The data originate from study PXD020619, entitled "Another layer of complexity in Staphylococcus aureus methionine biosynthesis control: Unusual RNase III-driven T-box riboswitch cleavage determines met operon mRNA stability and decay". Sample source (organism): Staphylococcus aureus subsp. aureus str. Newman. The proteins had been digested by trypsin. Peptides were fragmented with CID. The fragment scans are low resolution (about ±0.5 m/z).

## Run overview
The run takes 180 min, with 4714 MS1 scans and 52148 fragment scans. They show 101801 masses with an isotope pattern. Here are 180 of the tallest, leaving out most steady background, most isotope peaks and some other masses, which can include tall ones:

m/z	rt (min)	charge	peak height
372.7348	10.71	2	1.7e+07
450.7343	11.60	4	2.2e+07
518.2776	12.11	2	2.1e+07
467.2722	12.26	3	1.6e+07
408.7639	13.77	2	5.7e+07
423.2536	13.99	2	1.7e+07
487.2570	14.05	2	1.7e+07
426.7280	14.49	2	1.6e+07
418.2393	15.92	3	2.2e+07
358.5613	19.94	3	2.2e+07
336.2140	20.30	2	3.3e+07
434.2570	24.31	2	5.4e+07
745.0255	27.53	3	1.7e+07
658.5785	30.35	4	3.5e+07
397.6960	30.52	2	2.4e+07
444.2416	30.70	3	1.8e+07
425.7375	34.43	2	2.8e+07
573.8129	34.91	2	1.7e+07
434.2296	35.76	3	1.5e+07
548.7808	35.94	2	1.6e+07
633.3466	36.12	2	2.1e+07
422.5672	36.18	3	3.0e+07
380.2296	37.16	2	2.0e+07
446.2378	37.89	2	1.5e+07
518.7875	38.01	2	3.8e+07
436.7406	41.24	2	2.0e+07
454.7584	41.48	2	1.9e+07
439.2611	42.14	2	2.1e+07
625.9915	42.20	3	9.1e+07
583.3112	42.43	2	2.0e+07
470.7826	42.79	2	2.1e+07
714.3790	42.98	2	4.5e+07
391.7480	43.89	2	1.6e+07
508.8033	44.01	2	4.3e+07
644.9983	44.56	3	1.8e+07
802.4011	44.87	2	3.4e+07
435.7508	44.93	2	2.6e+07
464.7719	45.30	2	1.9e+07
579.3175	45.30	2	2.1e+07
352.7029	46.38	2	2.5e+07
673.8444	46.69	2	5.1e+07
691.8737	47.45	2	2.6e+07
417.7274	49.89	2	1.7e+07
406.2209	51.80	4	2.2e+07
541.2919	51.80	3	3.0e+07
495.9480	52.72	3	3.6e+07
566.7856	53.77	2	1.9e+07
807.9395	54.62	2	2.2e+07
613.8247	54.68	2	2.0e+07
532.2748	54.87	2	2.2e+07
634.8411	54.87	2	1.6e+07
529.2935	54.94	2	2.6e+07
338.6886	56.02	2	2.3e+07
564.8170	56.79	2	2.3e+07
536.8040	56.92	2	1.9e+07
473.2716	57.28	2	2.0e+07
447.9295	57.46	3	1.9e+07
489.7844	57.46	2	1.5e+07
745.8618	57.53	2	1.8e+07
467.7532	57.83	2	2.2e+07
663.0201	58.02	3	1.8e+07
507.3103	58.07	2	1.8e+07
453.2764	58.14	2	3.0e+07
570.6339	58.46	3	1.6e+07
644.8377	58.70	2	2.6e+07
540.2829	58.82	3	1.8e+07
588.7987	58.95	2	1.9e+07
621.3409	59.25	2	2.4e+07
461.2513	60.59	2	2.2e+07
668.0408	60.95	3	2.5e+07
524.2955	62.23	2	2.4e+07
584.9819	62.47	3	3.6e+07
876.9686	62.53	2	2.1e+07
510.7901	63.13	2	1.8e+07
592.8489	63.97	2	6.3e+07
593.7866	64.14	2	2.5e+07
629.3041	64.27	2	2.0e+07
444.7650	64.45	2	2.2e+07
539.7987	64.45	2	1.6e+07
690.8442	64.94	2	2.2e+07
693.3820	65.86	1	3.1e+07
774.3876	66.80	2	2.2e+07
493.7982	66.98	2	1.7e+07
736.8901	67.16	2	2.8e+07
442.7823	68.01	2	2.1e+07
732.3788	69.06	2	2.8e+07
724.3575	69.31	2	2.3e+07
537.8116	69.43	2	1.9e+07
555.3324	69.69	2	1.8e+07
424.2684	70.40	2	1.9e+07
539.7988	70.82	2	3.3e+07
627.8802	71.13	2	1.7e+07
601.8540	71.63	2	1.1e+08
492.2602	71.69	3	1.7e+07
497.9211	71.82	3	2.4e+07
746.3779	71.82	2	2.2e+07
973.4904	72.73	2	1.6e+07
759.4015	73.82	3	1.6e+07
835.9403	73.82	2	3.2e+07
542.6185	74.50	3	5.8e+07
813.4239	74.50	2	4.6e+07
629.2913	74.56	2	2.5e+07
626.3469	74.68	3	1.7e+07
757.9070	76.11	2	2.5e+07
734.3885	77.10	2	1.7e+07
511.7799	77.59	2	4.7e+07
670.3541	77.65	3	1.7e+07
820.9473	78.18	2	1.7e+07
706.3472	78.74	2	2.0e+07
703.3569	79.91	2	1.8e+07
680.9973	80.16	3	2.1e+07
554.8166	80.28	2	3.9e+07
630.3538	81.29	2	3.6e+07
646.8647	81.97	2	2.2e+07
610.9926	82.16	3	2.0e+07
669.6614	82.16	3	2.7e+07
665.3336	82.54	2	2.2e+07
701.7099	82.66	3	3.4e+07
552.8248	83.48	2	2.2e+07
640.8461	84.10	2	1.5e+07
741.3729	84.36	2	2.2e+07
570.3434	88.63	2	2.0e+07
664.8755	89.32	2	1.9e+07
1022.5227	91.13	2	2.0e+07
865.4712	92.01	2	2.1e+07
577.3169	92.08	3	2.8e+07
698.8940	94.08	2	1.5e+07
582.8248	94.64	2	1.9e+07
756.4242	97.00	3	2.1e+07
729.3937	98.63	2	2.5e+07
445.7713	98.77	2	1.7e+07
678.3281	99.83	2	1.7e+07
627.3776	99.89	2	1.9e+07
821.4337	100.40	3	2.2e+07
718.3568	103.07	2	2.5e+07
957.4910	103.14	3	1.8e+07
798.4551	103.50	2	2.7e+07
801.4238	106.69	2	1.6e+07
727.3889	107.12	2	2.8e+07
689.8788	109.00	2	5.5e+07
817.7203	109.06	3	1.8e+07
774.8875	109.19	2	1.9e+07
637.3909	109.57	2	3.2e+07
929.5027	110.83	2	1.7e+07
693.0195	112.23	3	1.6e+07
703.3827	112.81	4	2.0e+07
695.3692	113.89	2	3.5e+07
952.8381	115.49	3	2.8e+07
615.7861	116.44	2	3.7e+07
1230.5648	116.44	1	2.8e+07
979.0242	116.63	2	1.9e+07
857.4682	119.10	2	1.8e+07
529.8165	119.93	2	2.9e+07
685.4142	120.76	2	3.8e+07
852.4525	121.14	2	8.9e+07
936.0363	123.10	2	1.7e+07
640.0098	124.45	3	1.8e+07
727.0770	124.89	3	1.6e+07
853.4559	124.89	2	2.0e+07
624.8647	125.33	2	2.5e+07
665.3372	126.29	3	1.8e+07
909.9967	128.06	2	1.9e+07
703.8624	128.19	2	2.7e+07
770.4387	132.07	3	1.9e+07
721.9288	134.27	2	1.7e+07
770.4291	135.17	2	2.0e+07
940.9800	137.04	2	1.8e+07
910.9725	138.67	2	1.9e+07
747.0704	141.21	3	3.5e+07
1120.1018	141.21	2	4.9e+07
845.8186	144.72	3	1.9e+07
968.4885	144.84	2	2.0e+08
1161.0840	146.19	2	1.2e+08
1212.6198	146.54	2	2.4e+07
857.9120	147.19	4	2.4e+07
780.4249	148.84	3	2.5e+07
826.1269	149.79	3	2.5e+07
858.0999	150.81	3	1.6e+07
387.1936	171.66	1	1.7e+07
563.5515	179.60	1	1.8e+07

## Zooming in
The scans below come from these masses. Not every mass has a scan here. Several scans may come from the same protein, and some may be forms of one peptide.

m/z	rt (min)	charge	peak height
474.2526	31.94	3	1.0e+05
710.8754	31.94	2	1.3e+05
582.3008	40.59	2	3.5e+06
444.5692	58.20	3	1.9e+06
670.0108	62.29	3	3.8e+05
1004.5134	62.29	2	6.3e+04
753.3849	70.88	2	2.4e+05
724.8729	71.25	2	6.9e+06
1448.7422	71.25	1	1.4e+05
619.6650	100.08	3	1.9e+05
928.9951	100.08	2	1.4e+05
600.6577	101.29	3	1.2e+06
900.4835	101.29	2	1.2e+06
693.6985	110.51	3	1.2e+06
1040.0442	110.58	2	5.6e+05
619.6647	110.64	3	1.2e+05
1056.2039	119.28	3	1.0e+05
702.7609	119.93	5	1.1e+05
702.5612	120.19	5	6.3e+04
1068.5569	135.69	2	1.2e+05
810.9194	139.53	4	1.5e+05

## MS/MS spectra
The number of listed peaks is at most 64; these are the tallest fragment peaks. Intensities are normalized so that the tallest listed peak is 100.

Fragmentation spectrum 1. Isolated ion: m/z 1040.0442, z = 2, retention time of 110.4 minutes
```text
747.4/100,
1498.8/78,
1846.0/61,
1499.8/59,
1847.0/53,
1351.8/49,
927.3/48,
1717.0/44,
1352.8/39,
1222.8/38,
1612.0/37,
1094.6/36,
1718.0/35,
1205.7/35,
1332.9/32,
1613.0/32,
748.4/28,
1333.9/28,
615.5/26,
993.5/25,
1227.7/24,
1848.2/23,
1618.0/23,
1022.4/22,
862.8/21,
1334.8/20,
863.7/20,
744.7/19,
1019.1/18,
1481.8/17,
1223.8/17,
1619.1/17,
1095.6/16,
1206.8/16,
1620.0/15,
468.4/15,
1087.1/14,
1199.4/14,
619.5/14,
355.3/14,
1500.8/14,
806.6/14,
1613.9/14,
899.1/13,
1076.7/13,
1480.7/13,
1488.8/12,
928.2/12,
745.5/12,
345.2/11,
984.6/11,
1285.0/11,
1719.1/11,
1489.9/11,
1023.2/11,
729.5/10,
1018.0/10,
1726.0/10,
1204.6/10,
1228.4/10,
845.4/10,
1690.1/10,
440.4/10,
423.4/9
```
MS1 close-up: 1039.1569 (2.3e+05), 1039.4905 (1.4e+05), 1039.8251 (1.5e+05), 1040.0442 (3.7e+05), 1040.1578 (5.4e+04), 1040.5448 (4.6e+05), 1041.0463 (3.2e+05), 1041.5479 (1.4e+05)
Fragment matches: 747.4: y6 | 1498.8: y12 | 1846.0: b16 | 1499.8: y12 iso1 | 1847.0: b16 iso1 | 1351.8: y11 | 927.3: y16++ | 1717.0: b15 | 1352.8: y11 iso1 | 1222.8: y10 | 1612.0: y13 | 1094.6: y9 | 1718.0: b15 iso1 | 1205.7: y10-NH3 | 1332.9: b12 | 1613.0: y13 iso1 | 748.4: y6 iso1 | 1333.9: b12 iso1 | 993.5: y8 | 1618.0: b14 | 1481.8: y12-NH3 | 1223.8: y10 iso1 | 1619.1: b14 iso1 | 1095.6: y9 iso1 | 1206.8: y10-NH3 iso1 | 468.4: b5 | 355.3: b4 | 806.6: y13++ | 1076.7: y9-H2O | 1480.7: y12-H2O | 1488.8: b13 | 345.2: y3-H2O | 1489.9: b13 iso1 | 729.5: y6-H2O | 1204.6: y10-H2O | 440.4: a5
Matches:
1. ILGAILFEQTMDREVESK (secure, 99%)

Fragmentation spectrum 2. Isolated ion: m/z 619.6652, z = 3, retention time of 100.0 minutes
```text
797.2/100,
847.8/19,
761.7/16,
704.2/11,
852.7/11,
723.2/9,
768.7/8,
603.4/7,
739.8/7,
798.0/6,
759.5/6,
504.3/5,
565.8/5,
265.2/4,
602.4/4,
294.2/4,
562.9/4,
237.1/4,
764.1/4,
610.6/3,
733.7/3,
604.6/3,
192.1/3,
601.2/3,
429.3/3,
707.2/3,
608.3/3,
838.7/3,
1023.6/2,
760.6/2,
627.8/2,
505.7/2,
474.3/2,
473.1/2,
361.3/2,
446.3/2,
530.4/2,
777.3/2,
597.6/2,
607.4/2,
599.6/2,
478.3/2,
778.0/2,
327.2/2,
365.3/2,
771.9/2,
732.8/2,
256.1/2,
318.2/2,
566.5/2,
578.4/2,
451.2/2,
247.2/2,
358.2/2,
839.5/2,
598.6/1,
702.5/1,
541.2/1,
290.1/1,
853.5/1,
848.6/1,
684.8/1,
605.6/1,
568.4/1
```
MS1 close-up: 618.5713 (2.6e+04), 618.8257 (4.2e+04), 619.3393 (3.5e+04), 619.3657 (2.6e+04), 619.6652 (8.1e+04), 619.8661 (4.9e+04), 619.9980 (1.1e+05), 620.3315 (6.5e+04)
Fragment matches: 797.2: y14++ | 847.8: y15++ | 761.7: y13++ | 704.2: y12++ | 603.4: y5 | 759.5: y7 | 504.3: y4 | 565.8: y10++ | 265.2: b2 | 237.1: a2 | 604.6: y5 iso1 | 760.6: y7 iso1 | 627.8: b11++ | 473.1: y8++ | 530.4: y9++
Matches:
1. YTADYLADK(cam)GVVPFLK (favoured, 75%)
2. YTADYLAD(cam)KGVVPFLK (outside chance, 10%)
Positional isomers that this scan does not fully resolve.

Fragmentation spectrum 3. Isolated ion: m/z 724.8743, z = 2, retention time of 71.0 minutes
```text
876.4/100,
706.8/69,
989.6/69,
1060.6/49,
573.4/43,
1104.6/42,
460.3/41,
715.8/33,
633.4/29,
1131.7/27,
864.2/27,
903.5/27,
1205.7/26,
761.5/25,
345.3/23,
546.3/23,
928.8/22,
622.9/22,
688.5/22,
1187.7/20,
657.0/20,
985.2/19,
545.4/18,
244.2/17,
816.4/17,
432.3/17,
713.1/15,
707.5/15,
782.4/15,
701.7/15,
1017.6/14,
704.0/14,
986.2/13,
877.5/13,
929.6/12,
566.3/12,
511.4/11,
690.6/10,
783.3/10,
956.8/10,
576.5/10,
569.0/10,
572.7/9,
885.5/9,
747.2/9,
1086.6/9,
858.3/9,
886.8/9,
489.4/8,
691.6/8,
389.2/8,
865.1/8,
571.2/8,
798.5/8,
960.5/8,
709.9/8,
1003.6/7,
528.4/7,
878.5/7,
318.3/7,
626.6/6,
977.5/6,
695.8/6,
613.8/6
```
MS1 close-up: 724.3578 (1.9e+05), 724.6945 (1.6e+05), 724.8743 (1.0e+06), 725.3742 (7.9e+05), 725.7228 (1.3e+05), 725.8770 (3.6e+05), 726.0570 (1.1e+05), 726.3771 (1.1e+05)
Fragment matches: 876.4: y9 | 989.6: y10 | 1060.6: y11 | 573.4: b6 | 1104.6: b12 | 460.3: b5 | 715.8: precursor-H2O++ | 633.4: y7 | 1131.7: y12 | 903.5: b9 | 1205.7: b13 | 761.5: y8 | 345.3: y3 | 546.3: y6 | 622.9: y13++ | 688.5: b7 | 545.4: a6 | 244.2: y2 | 816.4: b8 | 432.3: y4 | 1017.6: b11 | 877.5: y9 iso1 | 566.3: y12++ | 885.5: b9-H2O | 1086.6: b12-H2O | 489.4: y5 | 389.2: b4 | 798.5: b8-H2O | 960.5: b10 | 528.4: y6-H2O | 318.3: b3
Matches:
1. GFIAALDQSGGSTPK (secure, 99%)

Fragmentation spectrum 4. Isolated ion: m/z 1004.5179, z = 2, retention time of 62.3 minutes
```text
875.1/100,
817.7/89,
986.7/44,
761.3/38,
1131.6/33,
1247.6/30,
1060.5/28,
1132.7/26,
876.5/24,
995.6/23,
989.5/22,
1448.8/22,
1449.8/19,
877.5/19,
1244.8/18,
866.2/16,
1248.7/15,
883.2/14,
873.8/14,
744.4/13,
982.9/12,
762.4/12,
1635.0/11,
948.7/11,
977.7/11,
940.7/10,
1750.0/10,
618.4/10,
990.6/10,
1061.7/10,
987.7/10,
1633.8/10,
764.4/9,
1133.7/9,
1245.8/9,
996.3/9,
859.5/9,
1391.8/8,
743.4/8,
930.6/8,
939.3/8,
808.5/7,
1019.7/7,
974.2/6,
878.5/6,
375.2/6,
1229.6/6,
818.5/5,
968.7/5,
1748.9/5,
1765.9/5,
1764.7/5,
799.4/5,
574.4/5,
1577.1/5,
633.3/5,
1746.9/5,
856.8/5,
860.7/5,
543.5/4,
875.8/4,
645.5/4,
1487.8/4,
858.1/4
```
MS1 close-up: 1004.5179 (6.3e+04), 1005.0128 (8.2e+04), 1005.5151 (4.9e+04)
Against scan 3, this peptide measures about 559.29 Da heavier. Recurring here: scan 3's y7, y8, y9, y10, y11 and y12. Moved by the same mass: scan 3's b3 to 877.5 (b8 here), b4 to 948.7 (b9 here), b5 to 1019.7 (b10 here), b6 to 1132.7 (b11 here), b7 to 1247.6 (b12 here).
Fragment matches: 875.1: y18++ | 817.7: y17++ | 761.3: y8 | 1131.6: y12 | 1247.6: b12 | 1060.5: y11 | 1132.7: b11 | 876.5: y9 | 995.6: precursor-H2O++ | 989.5: y10 | 1448.8: y15 | 1449.8: y15 iso1 | 877.5: b8 | 1244.8: y13 | 1248.7: b12 iso1 | 883.2: b18++ | 744.4: y8-NH3 | 762.4: y8 iso1 | 948.7: b9 | 990.6: y10 iso1 | 1061.7: y11 iso1 | 1633.8: y17 | 764.4: b7 | 1133.7: b11 iso1 | 1245.8: y13 iso1 | 996.3: precursor-NH3++ | 859.5: b8-H2O | 1391.8: y14 | 743.4: y8-H2O | 930.6: b9-H2O | 808.5: y17-H2O++ | 1019.7: b10 | 878.5: b8 iso1 | 375.2: b3 | 1229.6: b12-H2O | 1748.9: y18 | 633.3: y7 | 1746.9: b18-H2O
Matches:
1. MKN(deam)GKGFIAALDQSGGSTPK (secure, 98%)

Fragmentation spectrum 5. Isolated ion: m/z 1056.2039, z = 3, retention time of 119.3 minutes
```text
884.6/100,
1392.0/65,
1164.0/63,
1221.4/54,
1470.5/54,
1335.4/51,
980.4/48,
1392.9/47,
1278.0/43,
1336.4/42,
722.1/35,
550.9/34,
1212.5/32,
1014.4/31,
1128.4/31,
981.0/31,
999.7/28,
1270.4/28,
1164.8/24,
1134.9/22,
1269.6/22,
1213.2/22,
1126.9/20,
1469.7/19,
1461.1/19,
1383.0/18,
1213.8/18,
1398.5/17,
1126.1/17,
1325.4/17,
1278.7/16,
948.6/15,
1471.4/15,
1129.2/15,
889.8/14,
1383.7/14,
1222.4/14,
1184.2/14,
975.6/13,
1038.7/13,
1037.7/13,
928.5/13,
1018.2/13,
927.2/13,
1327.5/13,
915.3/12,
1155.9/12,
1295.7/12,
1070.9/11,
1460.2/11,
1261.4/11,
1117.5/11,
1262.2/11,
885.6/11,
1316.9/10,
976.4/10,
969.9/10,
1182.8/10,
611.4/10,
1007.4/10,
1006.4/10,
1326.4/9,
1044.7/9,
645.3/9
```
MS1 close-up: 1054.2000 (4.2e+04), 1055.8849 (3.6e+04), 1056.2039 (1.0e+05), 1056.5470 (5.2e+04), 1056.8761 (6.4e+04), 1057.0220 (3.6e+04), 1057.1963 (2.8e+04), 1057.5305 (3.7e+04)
Fragment matches: 884.6: y15++ | 722.1: y12++ | 550.9: y9++ | 1212.5: y21++ | 1014.4: y17++ | 1134.9: y19++ | 1269.6: y22++ | 1398.5: y24++ or b13 | 948.6: y16++ | 1184.2: y20++ | 1070.9: y18++ | 645.3: y5
Matches:
1. GLAEEQNGVQLMKPIDNLDNLLDRANER isolated at M+1 (favoured, 75%)
2. GLAEEQN(deam)GVQLMKPIDNLDNLLDRANER (outside chance, 10%)

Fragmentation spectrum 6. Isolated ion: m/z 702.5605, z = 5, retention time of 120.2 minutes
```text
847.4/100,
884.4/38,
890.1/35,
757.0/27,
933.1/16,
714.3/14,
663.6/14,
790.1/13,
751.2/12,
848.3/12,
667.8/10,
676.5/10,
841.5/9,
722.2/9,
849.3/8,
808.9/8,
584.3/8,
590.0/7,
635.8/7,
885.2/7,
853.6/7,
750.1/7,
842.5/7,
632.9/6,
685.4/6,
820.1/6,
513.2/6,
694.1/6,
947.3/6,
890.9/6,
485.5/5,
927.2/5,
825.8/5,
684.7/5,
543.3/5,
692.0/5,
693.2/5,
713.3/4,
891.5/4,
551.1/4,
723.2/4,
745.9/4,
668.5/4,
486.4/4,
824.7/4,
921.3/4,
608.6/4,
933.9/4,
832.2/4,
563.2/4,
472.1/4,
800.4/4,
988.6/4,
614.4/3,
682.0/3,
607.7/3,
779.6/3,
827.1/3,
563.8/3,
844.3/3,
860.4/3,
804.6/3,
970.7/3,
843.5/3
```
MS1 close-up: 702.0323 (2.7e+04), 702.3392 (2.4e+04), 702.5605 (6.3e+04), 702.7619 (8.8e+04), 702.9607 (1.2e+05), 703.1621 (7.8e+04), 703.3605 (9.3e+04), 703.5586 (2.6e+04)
Fragment matches: 847.4: y22+++ | 884.4: y15++ | 890.1: y23+++ | 757.0: y19+++ | 933.1: y24+++ | 714.3: y18+++ | 790.1: y20+++ | 676.5: y17+++ or b13-H2O++ | 808.9: y21+++ | 584.3: b6 | 713.3: b7
Matches:
1. VDKGLAEEQN(deam)GVQLMKPIDNLDNLLDRANER (favoured, 75%)
2. VDKGLAEEQ(deam)NGVQLMKPIDNLDNLLDRANER (outside chance, 5%)
Positional isomers that this scan does not fully resolve.

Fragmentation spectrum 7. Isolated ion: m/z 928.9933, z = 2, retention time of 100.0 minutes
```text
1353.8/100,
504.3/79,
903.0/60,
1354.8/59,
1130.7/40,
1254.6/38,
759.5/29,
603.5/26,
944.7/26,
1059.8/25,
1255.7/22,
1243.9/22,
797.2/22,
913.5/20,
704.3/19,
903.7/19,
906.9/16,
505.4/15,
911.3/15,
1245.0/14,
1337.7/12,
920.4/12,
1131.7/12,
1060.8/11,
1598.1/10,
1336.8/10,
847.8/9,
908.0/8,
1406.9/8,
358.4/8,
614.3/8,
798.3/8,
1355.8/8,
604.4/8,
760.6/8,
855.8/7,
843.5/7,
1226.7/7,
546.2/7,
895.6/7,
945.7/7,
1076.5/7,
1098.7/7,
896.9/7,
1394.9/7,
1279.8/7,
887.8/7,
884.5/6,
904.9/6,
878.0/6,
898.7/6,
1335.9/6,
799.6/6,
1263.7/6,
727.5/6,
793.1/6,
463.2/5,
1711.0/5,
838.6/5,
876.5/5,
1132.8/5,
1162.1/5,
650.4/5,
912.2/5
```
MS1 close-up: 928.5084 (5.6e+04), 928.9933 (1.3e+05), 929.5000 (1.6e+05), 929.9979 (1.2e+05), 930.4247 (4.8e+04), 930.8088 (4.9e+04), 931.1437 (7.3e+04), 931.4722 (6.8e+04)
Fragment matches: 1353.8: b12 | 504.3: y4 | 1354.8: b12 iso1 | 1130.7: y10 | 1254.6: b11 | 759.5: y7 | 603.5: y5 | 944.7: y8 | 1059.8: y9 | 1255.7: b11 iso1 | 1243.9: y11 | 797.2: y14++ | 913.5: b8 | 704.3: y12++ | 505.4: y4 iso1 | 1245.0: y11 iso1 | 920.4: precursor-H2O++ | 1131.7: y10 iso1 | 1060.8: y9 iso1 | 1336.8: b12-NH3 | 847.8: y15++ | 1406.9: y12 | 614.3: b5 | 604.4: y5 iso1 | 760.6: y7 iso1 | 895.6: b8-H2O | 945.7: y8 iso1 | 1098.7: b9 | 1335.9: b12-H2O | 799.6: b14++ | 727.5: b6 | 1711.0: b15 | 838.6: y15-H2O++
Matches:
1. YTADYLADK(cam)GVVPFLK (favoured, 75%)

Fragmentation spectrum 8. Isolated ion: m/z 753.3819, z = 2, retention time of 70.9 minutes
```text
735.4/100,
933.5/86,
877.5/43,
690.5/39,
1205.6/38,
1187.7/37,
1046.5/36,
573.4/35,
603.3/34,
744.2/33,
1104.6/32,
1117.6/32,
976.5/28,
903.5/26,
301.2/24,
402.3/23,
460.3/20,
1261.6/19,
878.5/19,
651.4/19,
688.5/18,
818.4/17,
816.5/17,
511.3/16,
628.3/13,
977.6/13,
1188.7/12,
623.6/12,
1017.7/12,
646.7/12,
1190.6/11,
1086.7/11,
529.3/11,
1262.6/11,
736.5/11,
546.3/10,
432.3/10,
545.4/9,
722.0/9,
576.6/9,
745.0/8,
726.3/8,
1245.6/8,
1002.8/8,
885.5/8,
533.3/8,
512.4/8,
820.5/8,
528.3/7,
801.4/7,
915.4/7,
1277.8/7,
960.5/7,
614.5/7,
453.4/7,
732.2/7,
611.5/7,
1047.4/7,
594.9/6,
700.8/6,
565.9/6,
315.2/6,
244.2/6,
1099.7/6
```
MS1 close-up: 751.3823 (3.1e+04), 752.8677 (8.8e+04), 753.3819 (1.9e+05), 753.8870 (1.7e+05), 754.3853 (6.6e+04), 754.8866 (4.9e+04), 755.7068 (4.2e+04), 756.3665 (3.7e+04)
Fragment matches: no ion series assigned
Matches: not identified

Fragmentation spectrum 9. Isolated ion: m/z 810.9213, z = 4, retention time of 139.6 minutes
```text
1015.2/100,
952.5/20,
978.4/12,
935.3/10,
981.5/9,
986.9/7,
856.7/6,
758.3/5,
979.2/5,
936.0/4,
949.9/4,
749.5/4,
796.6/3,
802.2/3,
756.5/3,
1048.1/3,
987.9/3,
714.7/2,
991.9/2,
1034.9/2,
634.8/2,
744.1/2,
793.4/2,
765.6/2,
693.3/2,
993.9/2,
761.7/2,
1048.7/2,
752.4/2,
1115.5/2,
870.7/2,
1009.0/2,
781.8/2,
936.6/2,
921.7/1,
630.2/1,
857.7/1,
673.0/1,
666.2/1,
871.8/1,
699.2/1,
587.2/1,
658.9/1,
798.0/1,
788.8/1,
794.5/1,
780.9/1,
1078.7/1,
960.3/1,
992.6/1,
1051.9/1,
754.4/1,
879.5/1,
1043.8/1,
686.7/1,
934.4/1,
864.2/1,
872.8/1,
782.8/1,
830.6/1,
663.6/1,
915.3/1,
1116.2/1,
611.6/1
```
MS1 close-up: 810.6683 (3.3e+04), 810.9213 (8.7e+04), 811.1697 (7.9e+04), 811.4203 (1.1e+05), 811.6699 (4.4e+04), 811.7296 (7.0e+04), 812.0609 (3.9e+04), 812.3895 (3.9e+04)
Fragment matches: no ion series assigned
Matches: not identified

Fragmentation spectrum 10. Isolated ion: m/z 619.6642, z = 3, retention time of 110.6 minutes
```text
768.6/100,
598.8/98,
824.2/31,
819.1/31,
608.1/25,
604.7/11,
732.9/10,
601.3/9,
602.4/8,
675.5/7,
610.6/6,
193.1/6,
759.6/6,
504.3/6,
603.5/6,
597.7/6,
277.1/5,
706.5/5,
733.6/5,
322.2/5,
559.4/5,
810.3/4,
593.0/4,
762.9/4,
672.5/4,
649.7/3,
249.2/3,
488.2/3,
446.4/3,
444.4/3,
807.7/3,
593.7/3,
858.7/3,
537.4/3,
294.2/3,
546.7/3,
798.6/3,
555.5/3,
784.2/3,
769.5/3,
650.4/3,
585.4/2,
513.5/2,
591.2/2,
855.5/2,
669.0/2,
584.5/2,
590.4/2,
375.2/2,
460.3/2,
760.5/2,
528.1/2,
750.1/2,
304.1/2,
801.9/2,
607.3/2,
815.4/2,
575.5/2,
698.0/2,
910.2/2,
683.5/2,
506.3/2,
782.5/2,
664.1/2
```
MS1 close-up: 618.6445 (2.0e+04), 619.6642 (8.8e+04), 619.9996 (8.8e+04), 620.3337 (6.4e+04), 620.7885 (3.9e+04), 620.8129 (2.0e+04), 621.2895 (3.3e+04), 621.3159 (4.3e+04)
Fragment matches: 768.6: y14++ | 819.1: y15++ | 732.9: y13++ | 675.5: y12++ | 193.1: a1 | 504.3: y4 | 322.2: b2 | 444.4: y8++ | 537.4: y10++ | 294.2: a2 | 855.5: b7 | 375.2: b3-H2O | 304.1: b2-H2O
Matches:
1. (cam)-YTADYLADKGVVPFLK (probable, 85%)

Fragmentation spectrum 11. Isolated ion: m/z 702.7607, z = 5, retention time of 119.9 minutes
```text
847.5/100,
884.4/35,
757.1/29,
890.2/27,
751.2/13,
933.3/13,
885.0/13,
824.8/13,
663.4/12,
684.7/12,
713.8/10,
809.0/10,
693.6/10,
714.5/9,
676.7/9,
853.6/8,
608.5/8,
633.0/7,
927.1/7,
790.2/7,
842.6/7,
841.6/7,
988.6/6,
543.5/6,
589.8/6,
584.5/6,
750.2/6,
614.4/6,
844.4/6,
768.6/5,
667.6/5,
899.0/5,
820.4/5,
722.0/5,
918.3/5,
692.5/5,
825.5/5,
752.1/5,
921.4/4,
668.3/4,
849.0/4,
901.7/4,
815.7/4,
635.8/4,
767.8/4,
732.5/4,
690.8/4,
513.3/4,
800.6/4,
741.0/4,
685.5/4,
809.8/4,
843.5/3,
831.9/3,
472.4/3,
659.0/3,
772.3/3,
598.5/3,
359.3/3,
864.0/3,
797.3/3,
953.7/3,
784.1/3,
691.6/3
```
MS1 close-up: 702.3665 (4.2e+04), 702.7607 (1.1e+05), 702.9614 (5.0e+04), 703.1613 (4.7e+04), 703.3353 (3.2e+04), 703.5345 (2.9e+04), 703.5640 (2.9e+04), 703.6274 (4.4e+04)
Fragment matches: 847.5: y22+++ | 884.4: y15++ | 757.1: y19+++ | 809.0: y21+++ | 842.6: b8 | 513.3: b5 | 843.5: b8 iso1
Matches:
1. VDKGLAEEQN(deam)GVQLMKPIDNLDNLLDRANER isolated at M+1 (uncertain, 45%)
2. VDKGLAEEQNGVQLMKPIDNLDNLLDRAN(deam)ER isolated at M+1 (outside chance, 5%)
3. VDKGLAEEQNGVQLMKPIDNLDN(deam)LLDRANER isolated at M+1 (outside chance, 5%)
4. VDKGLAEEQNGVQLMKPIDN(deam)LDNLLDRANER isolated at M+1 (outside chance, 5%)

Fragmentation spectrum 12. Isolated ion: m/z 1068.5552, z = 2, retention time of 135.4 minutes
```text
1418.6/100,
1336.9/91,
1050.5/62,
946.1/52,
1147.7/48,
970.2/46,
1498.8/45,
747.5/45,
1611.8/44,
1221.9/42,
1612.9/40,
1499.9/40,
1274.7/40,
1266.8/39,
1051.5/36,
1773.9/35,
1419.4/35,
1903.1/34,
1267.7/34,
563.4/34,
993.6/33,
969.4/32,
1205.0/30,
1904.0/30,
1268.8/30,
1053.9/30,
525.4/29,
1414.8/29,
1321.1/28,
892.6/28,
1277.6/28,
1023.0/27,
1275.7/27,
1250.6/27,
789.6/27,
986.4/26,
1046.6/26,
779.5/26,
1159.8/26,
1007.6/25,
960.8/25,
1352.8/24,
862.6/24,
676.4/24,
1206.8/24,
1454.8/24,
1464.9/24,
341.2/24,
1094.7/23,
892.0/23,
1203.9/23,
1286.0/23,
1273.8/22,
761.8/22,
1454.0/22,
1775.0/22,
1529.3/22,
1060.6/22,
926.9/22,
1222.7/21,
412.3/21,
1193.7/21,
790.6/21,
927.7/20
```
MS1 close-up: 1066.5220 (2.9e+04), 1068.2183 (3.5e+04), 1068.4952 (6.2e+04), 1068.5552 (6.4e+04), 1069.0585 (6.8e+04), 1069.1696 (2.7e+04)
Compared with scan 1, the neutral mass is about 57.02 Da heavier. Recurring here: that scan's y6, y8, y9, y10, y12 and y13. Moved by the same mass: scan 1's b4 to 412.3, b5 to 525.4, b15 to 1773.9, b16 to 1903.1.
Fragment matches: 1498.8: y12 | 747.5: y6 | 1611.8: y13 | 1612.9: y13 iso1 | 1499.9: y12 iso1 | 1274.7: b11 | 1773.9: b15 | 1903.1: b16 | 993.6: y8 | 1904.0: b16 iso1 | 525.4: b5 | 1275.7: b11 iso1 | 862.6: y7 | 676.4: y11++ | 341.2: b3 | 1094.7: y9 | 1775.0: b15 iso1 | 1222.7: y10 | 412.3: b4
Matches:
1. (cam)-ILGAILFEQTMDREVESK (favoured, 75%)

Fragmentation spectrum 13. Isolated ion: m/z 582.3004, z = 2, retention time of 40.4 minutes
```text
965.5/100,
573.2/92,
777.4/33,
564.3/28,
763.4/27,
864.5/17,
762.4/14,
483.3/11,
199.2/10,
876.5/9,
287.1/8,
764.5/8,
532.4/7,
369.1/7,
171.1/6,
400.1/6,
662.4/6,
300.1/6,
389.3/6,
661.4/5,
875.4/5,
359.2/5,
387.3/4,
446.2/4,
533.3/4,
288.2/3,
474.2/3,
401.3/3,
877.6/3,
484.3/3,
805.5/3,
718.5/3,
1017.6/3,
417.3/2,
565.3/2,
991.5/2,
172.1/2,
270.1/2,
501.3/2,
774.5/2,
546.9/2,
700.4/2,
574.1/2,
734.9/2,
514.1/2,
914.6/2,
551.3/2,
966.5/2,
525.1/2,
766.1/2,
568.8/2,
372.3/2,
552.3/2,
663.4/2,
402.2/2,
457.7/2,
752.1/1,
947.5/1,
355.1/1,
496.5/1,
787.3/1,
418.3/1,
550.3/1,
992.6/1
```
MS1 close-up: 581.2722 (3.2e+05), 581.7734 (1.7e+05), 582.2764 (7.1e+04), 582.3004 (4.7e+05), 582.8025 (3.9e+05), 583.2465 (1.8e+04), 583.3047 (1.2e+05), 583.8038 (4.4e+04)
Fragment matches: 965.5: y9 | 573.2: precursor-H2O++ | 777.4: y7 | 864.5: y8 | 483.3: y9++ | 199.2: b2 | 662.4: y6-H2O | 300.1: b3 | 389.3: y7++ | 387.3: b4 | 446.2: y4 | 484.3: b5 | 805.5: b8 | 718.5: b7 | 1017.6: b10 | 700.4: b7-H2O | 966.5: y9 iso1
Matches:
1. VVTSPSFSPDK (secure, 99%)

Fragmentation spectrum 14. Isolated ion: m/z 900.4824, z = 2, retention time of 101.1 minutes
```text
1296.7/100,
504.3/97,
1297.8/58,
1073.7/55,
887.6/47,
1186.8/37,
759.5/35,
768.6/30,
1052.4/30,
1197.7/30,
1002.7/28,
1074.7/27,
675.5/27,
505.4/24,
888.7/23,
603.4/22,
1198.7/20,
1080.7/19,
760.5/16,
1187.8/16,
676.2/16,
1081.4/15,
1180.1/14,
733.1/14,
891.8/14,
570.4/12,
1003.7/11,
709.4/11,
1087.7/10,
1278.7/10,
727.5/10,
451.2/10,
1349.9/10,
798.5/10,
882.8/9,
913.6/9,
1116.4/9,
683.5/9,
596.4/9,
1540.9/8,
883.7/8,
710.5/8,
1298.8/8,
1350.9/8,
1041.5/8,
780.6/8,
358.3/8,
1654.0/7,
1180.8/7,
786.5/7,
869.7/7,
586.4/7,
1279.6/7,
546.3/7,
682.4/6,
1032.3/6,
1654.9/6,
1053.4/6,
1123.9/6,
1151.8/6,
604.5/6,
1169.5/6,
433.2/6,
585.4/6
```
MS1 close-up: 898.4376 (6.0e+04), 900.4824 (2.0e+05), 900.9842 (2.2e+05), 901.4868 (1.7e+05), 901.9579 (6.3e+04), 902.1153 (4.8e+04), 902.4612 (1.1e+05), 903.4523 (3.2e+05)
Relative to scan 10, the neutral mass is about 57.02 Da lighter. The peaks in common include scan 10's y4, y12++, y13++ and y14++. Shifted by that mass: that scan's b7 to 798.5.
Fragment matches: 1296.7: b12 | 504.3: y4 | 1297.8: b12 iso1 | 1073.7: y10 | 887.6: y8 | 1186.8: y11 | 759.5: y7 | 768.6: y14++ | 1197.7: b11 | 1002.7: y9 | 1074.7: y10 iso1 | 675.5: y12++ | 505.4: y4 iso1 | 888.7: y8 iso1 | 603.4: y5 | 1198.7: b11 iso1 | 760.5: y7 iso1 | 1187.8: y11 iso1 | 733.1: y13++ | 891.8: precursor-H2O++ | 1003.7: y9 iso1 | 709.4: b6-H2O | 1278.7: b12-H2O | 727.5: b6 | 451.2: b4 | 1349.9: y12 | 798.5: b7 | 913.6: b8 | 596.4: b5-H2O | 1540.9: b14 | 1350.9: y12 iso1 | 1041.5: b9 | 1654.0: b15 | 869.7: y8-H2O | 1654.9: b15 iso1 | 604.5: y5 iso1 | 433.2: b4-H2O | 585.4: y5-H2O
Matches:
1. YTADYLADKGVVPFLK (secure, 99%)

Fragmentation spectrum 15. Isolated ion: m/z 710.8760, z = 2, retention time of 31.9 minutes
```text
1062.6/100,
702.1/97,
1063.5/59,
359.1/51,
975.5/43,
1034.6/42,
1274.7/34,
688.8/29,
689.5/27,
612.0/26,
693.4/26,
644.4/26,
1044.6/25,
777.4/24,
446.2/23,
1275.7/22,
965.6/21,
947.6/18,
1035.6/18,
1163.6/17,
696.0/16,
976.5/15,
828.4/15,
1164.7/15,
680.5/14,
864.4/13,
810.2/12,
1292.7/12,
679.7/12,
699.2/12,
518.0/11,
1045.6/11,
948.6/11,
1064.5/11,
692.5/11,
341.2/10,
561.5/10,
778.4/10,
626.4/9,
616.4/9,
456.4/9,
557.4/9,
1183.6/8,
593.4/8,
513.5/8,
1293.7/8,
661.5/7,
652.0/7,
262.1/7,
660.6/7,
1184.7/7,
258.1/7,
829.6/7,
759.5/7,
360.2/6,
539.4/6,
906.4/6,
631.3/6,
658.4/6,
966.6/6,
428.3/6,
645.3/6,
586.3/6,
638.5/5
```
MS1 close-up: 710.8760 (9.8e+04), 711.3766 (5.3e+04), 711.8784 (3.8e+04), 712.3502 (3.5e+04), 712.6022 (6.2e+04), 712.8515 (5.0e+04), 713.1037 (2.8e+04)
Against scan 13, the neutral mass is about 257.15 Da heavier. Recurring here: scan 13's y4, y7, y8 and y9. Moved by the same mass: scan 13's b2 to 456.4 (b4 here), b3 to 557.4 (b5 here), b4 to 644.4 (b6 here), b7 to 975.5 (b9 here), b8 to 1062.6 (b10 here).
Fragment matches: 1062.6: b10 | 702.1: precursor-H2O++ | 1063.5: b10 iso1 | 359.1: y3 | 975.5: b9 | 1034.6: a10 | 1274.7: b12 | 644.4: b6 | 1044.6: b10-H2O | 777.4: y7 | 446.2: y4 | 1275.7: b12 iso1 | 965.6: y9 | 1163.6: y11 | 976.5: b9 iso1 | 828.4: b8 | 1164.7: y11 iso1 | 680.5: y6 | 864.4: y8 | 1045.6: b10-H2O iso1 | 341.2: y3-H2O or y6++ | 778.4: y7 iso1 | 626.4: b6-H2O | 616.4: a6 | 456.4: b4 | 557.4: b5 | 593.4: y5 | 262.1: y2 | 660.6: y12++ | 258.1: b2 | 829.6: b8 iso1 | 759.5: y7-H2O | 360.2: y3 iso1 | 539.4: b5-H2O | 966.6: y9 iso1 | 645.3: b6 iso1
Matches:
1. TRVVTSPSFSPDK (secure, 99%)

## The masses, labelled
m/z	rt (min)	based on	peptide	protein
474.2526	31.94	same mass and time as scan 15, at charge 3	TRVVTSPSFSPDK	fda
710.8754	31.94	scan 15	TRVVTSPSFSPDK	fda
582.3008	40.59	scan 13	VVTSPSFSPDK	fda
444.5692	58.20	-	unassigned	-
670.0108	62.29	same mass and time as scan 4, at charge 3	MKN(deam)GKGFIAALDQSGGSTPK	fda
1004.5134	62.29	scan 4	MKN(deam)GKGFIAALDQSGGSTPK	fda
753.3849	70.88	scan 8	unassigned	-
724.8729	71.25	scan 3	GFIAALDQSGGSTPK	fda
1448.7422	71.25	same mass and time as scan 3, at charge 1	GFIAALDQSGGSTPK	fda
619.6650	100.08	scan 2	YTADYLADK(cam)GVVPFLK (site uncertain)	fda
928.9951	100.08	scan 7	YTADYLADK(cam)GVVPFLK (uncertain)	fda, if the peptide is right
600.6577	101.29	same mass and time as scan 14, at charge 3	YTADYLADKGVVPFLK	fda
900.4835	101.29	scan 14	YTADYLADKGVVPFLK	fda
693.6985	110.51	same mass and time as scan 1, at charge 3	ILGAILFEQTMDREVESK	fda
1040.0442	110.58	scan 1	ILGAILFEQTMDREVESK	fda
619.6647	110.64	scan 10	(cam)-YTADYLADKGVVPFLK	fda
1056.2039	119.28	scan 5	GLAEEQNGVQLMKPIDNLDNLLDRANER isolated at M+1 (modification uncertain)	fda
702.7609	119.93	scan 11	VDKGLAEEQN(deam)GVQLMKPIDNLDNLLDRANER isolated at M+1 (only a guess)	fda, if the peptide is right
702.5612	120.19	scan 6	VDKGLAEEQN(deam)GVQLMKPIDNLDNLLDRANER (uncertain)	fda, if the peptide is right
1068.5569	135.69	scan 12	(cam)-ILGAILFEQTMDREVESK (uncertain)	fda, if the peptide is right
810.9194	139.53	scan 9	unassigned	-

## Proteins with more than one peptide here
- Scans 1, 2, 3, 4, 5, 10, 13, 14 and 15: 7 peptides of Fructose-bisphosphate aldolase class 1 (fda, A6QK93). These scans cover residues 9-28, 55-101 and 105-132 of its 296 residues. Scans 6, 7, 11 and 12 may belong here too.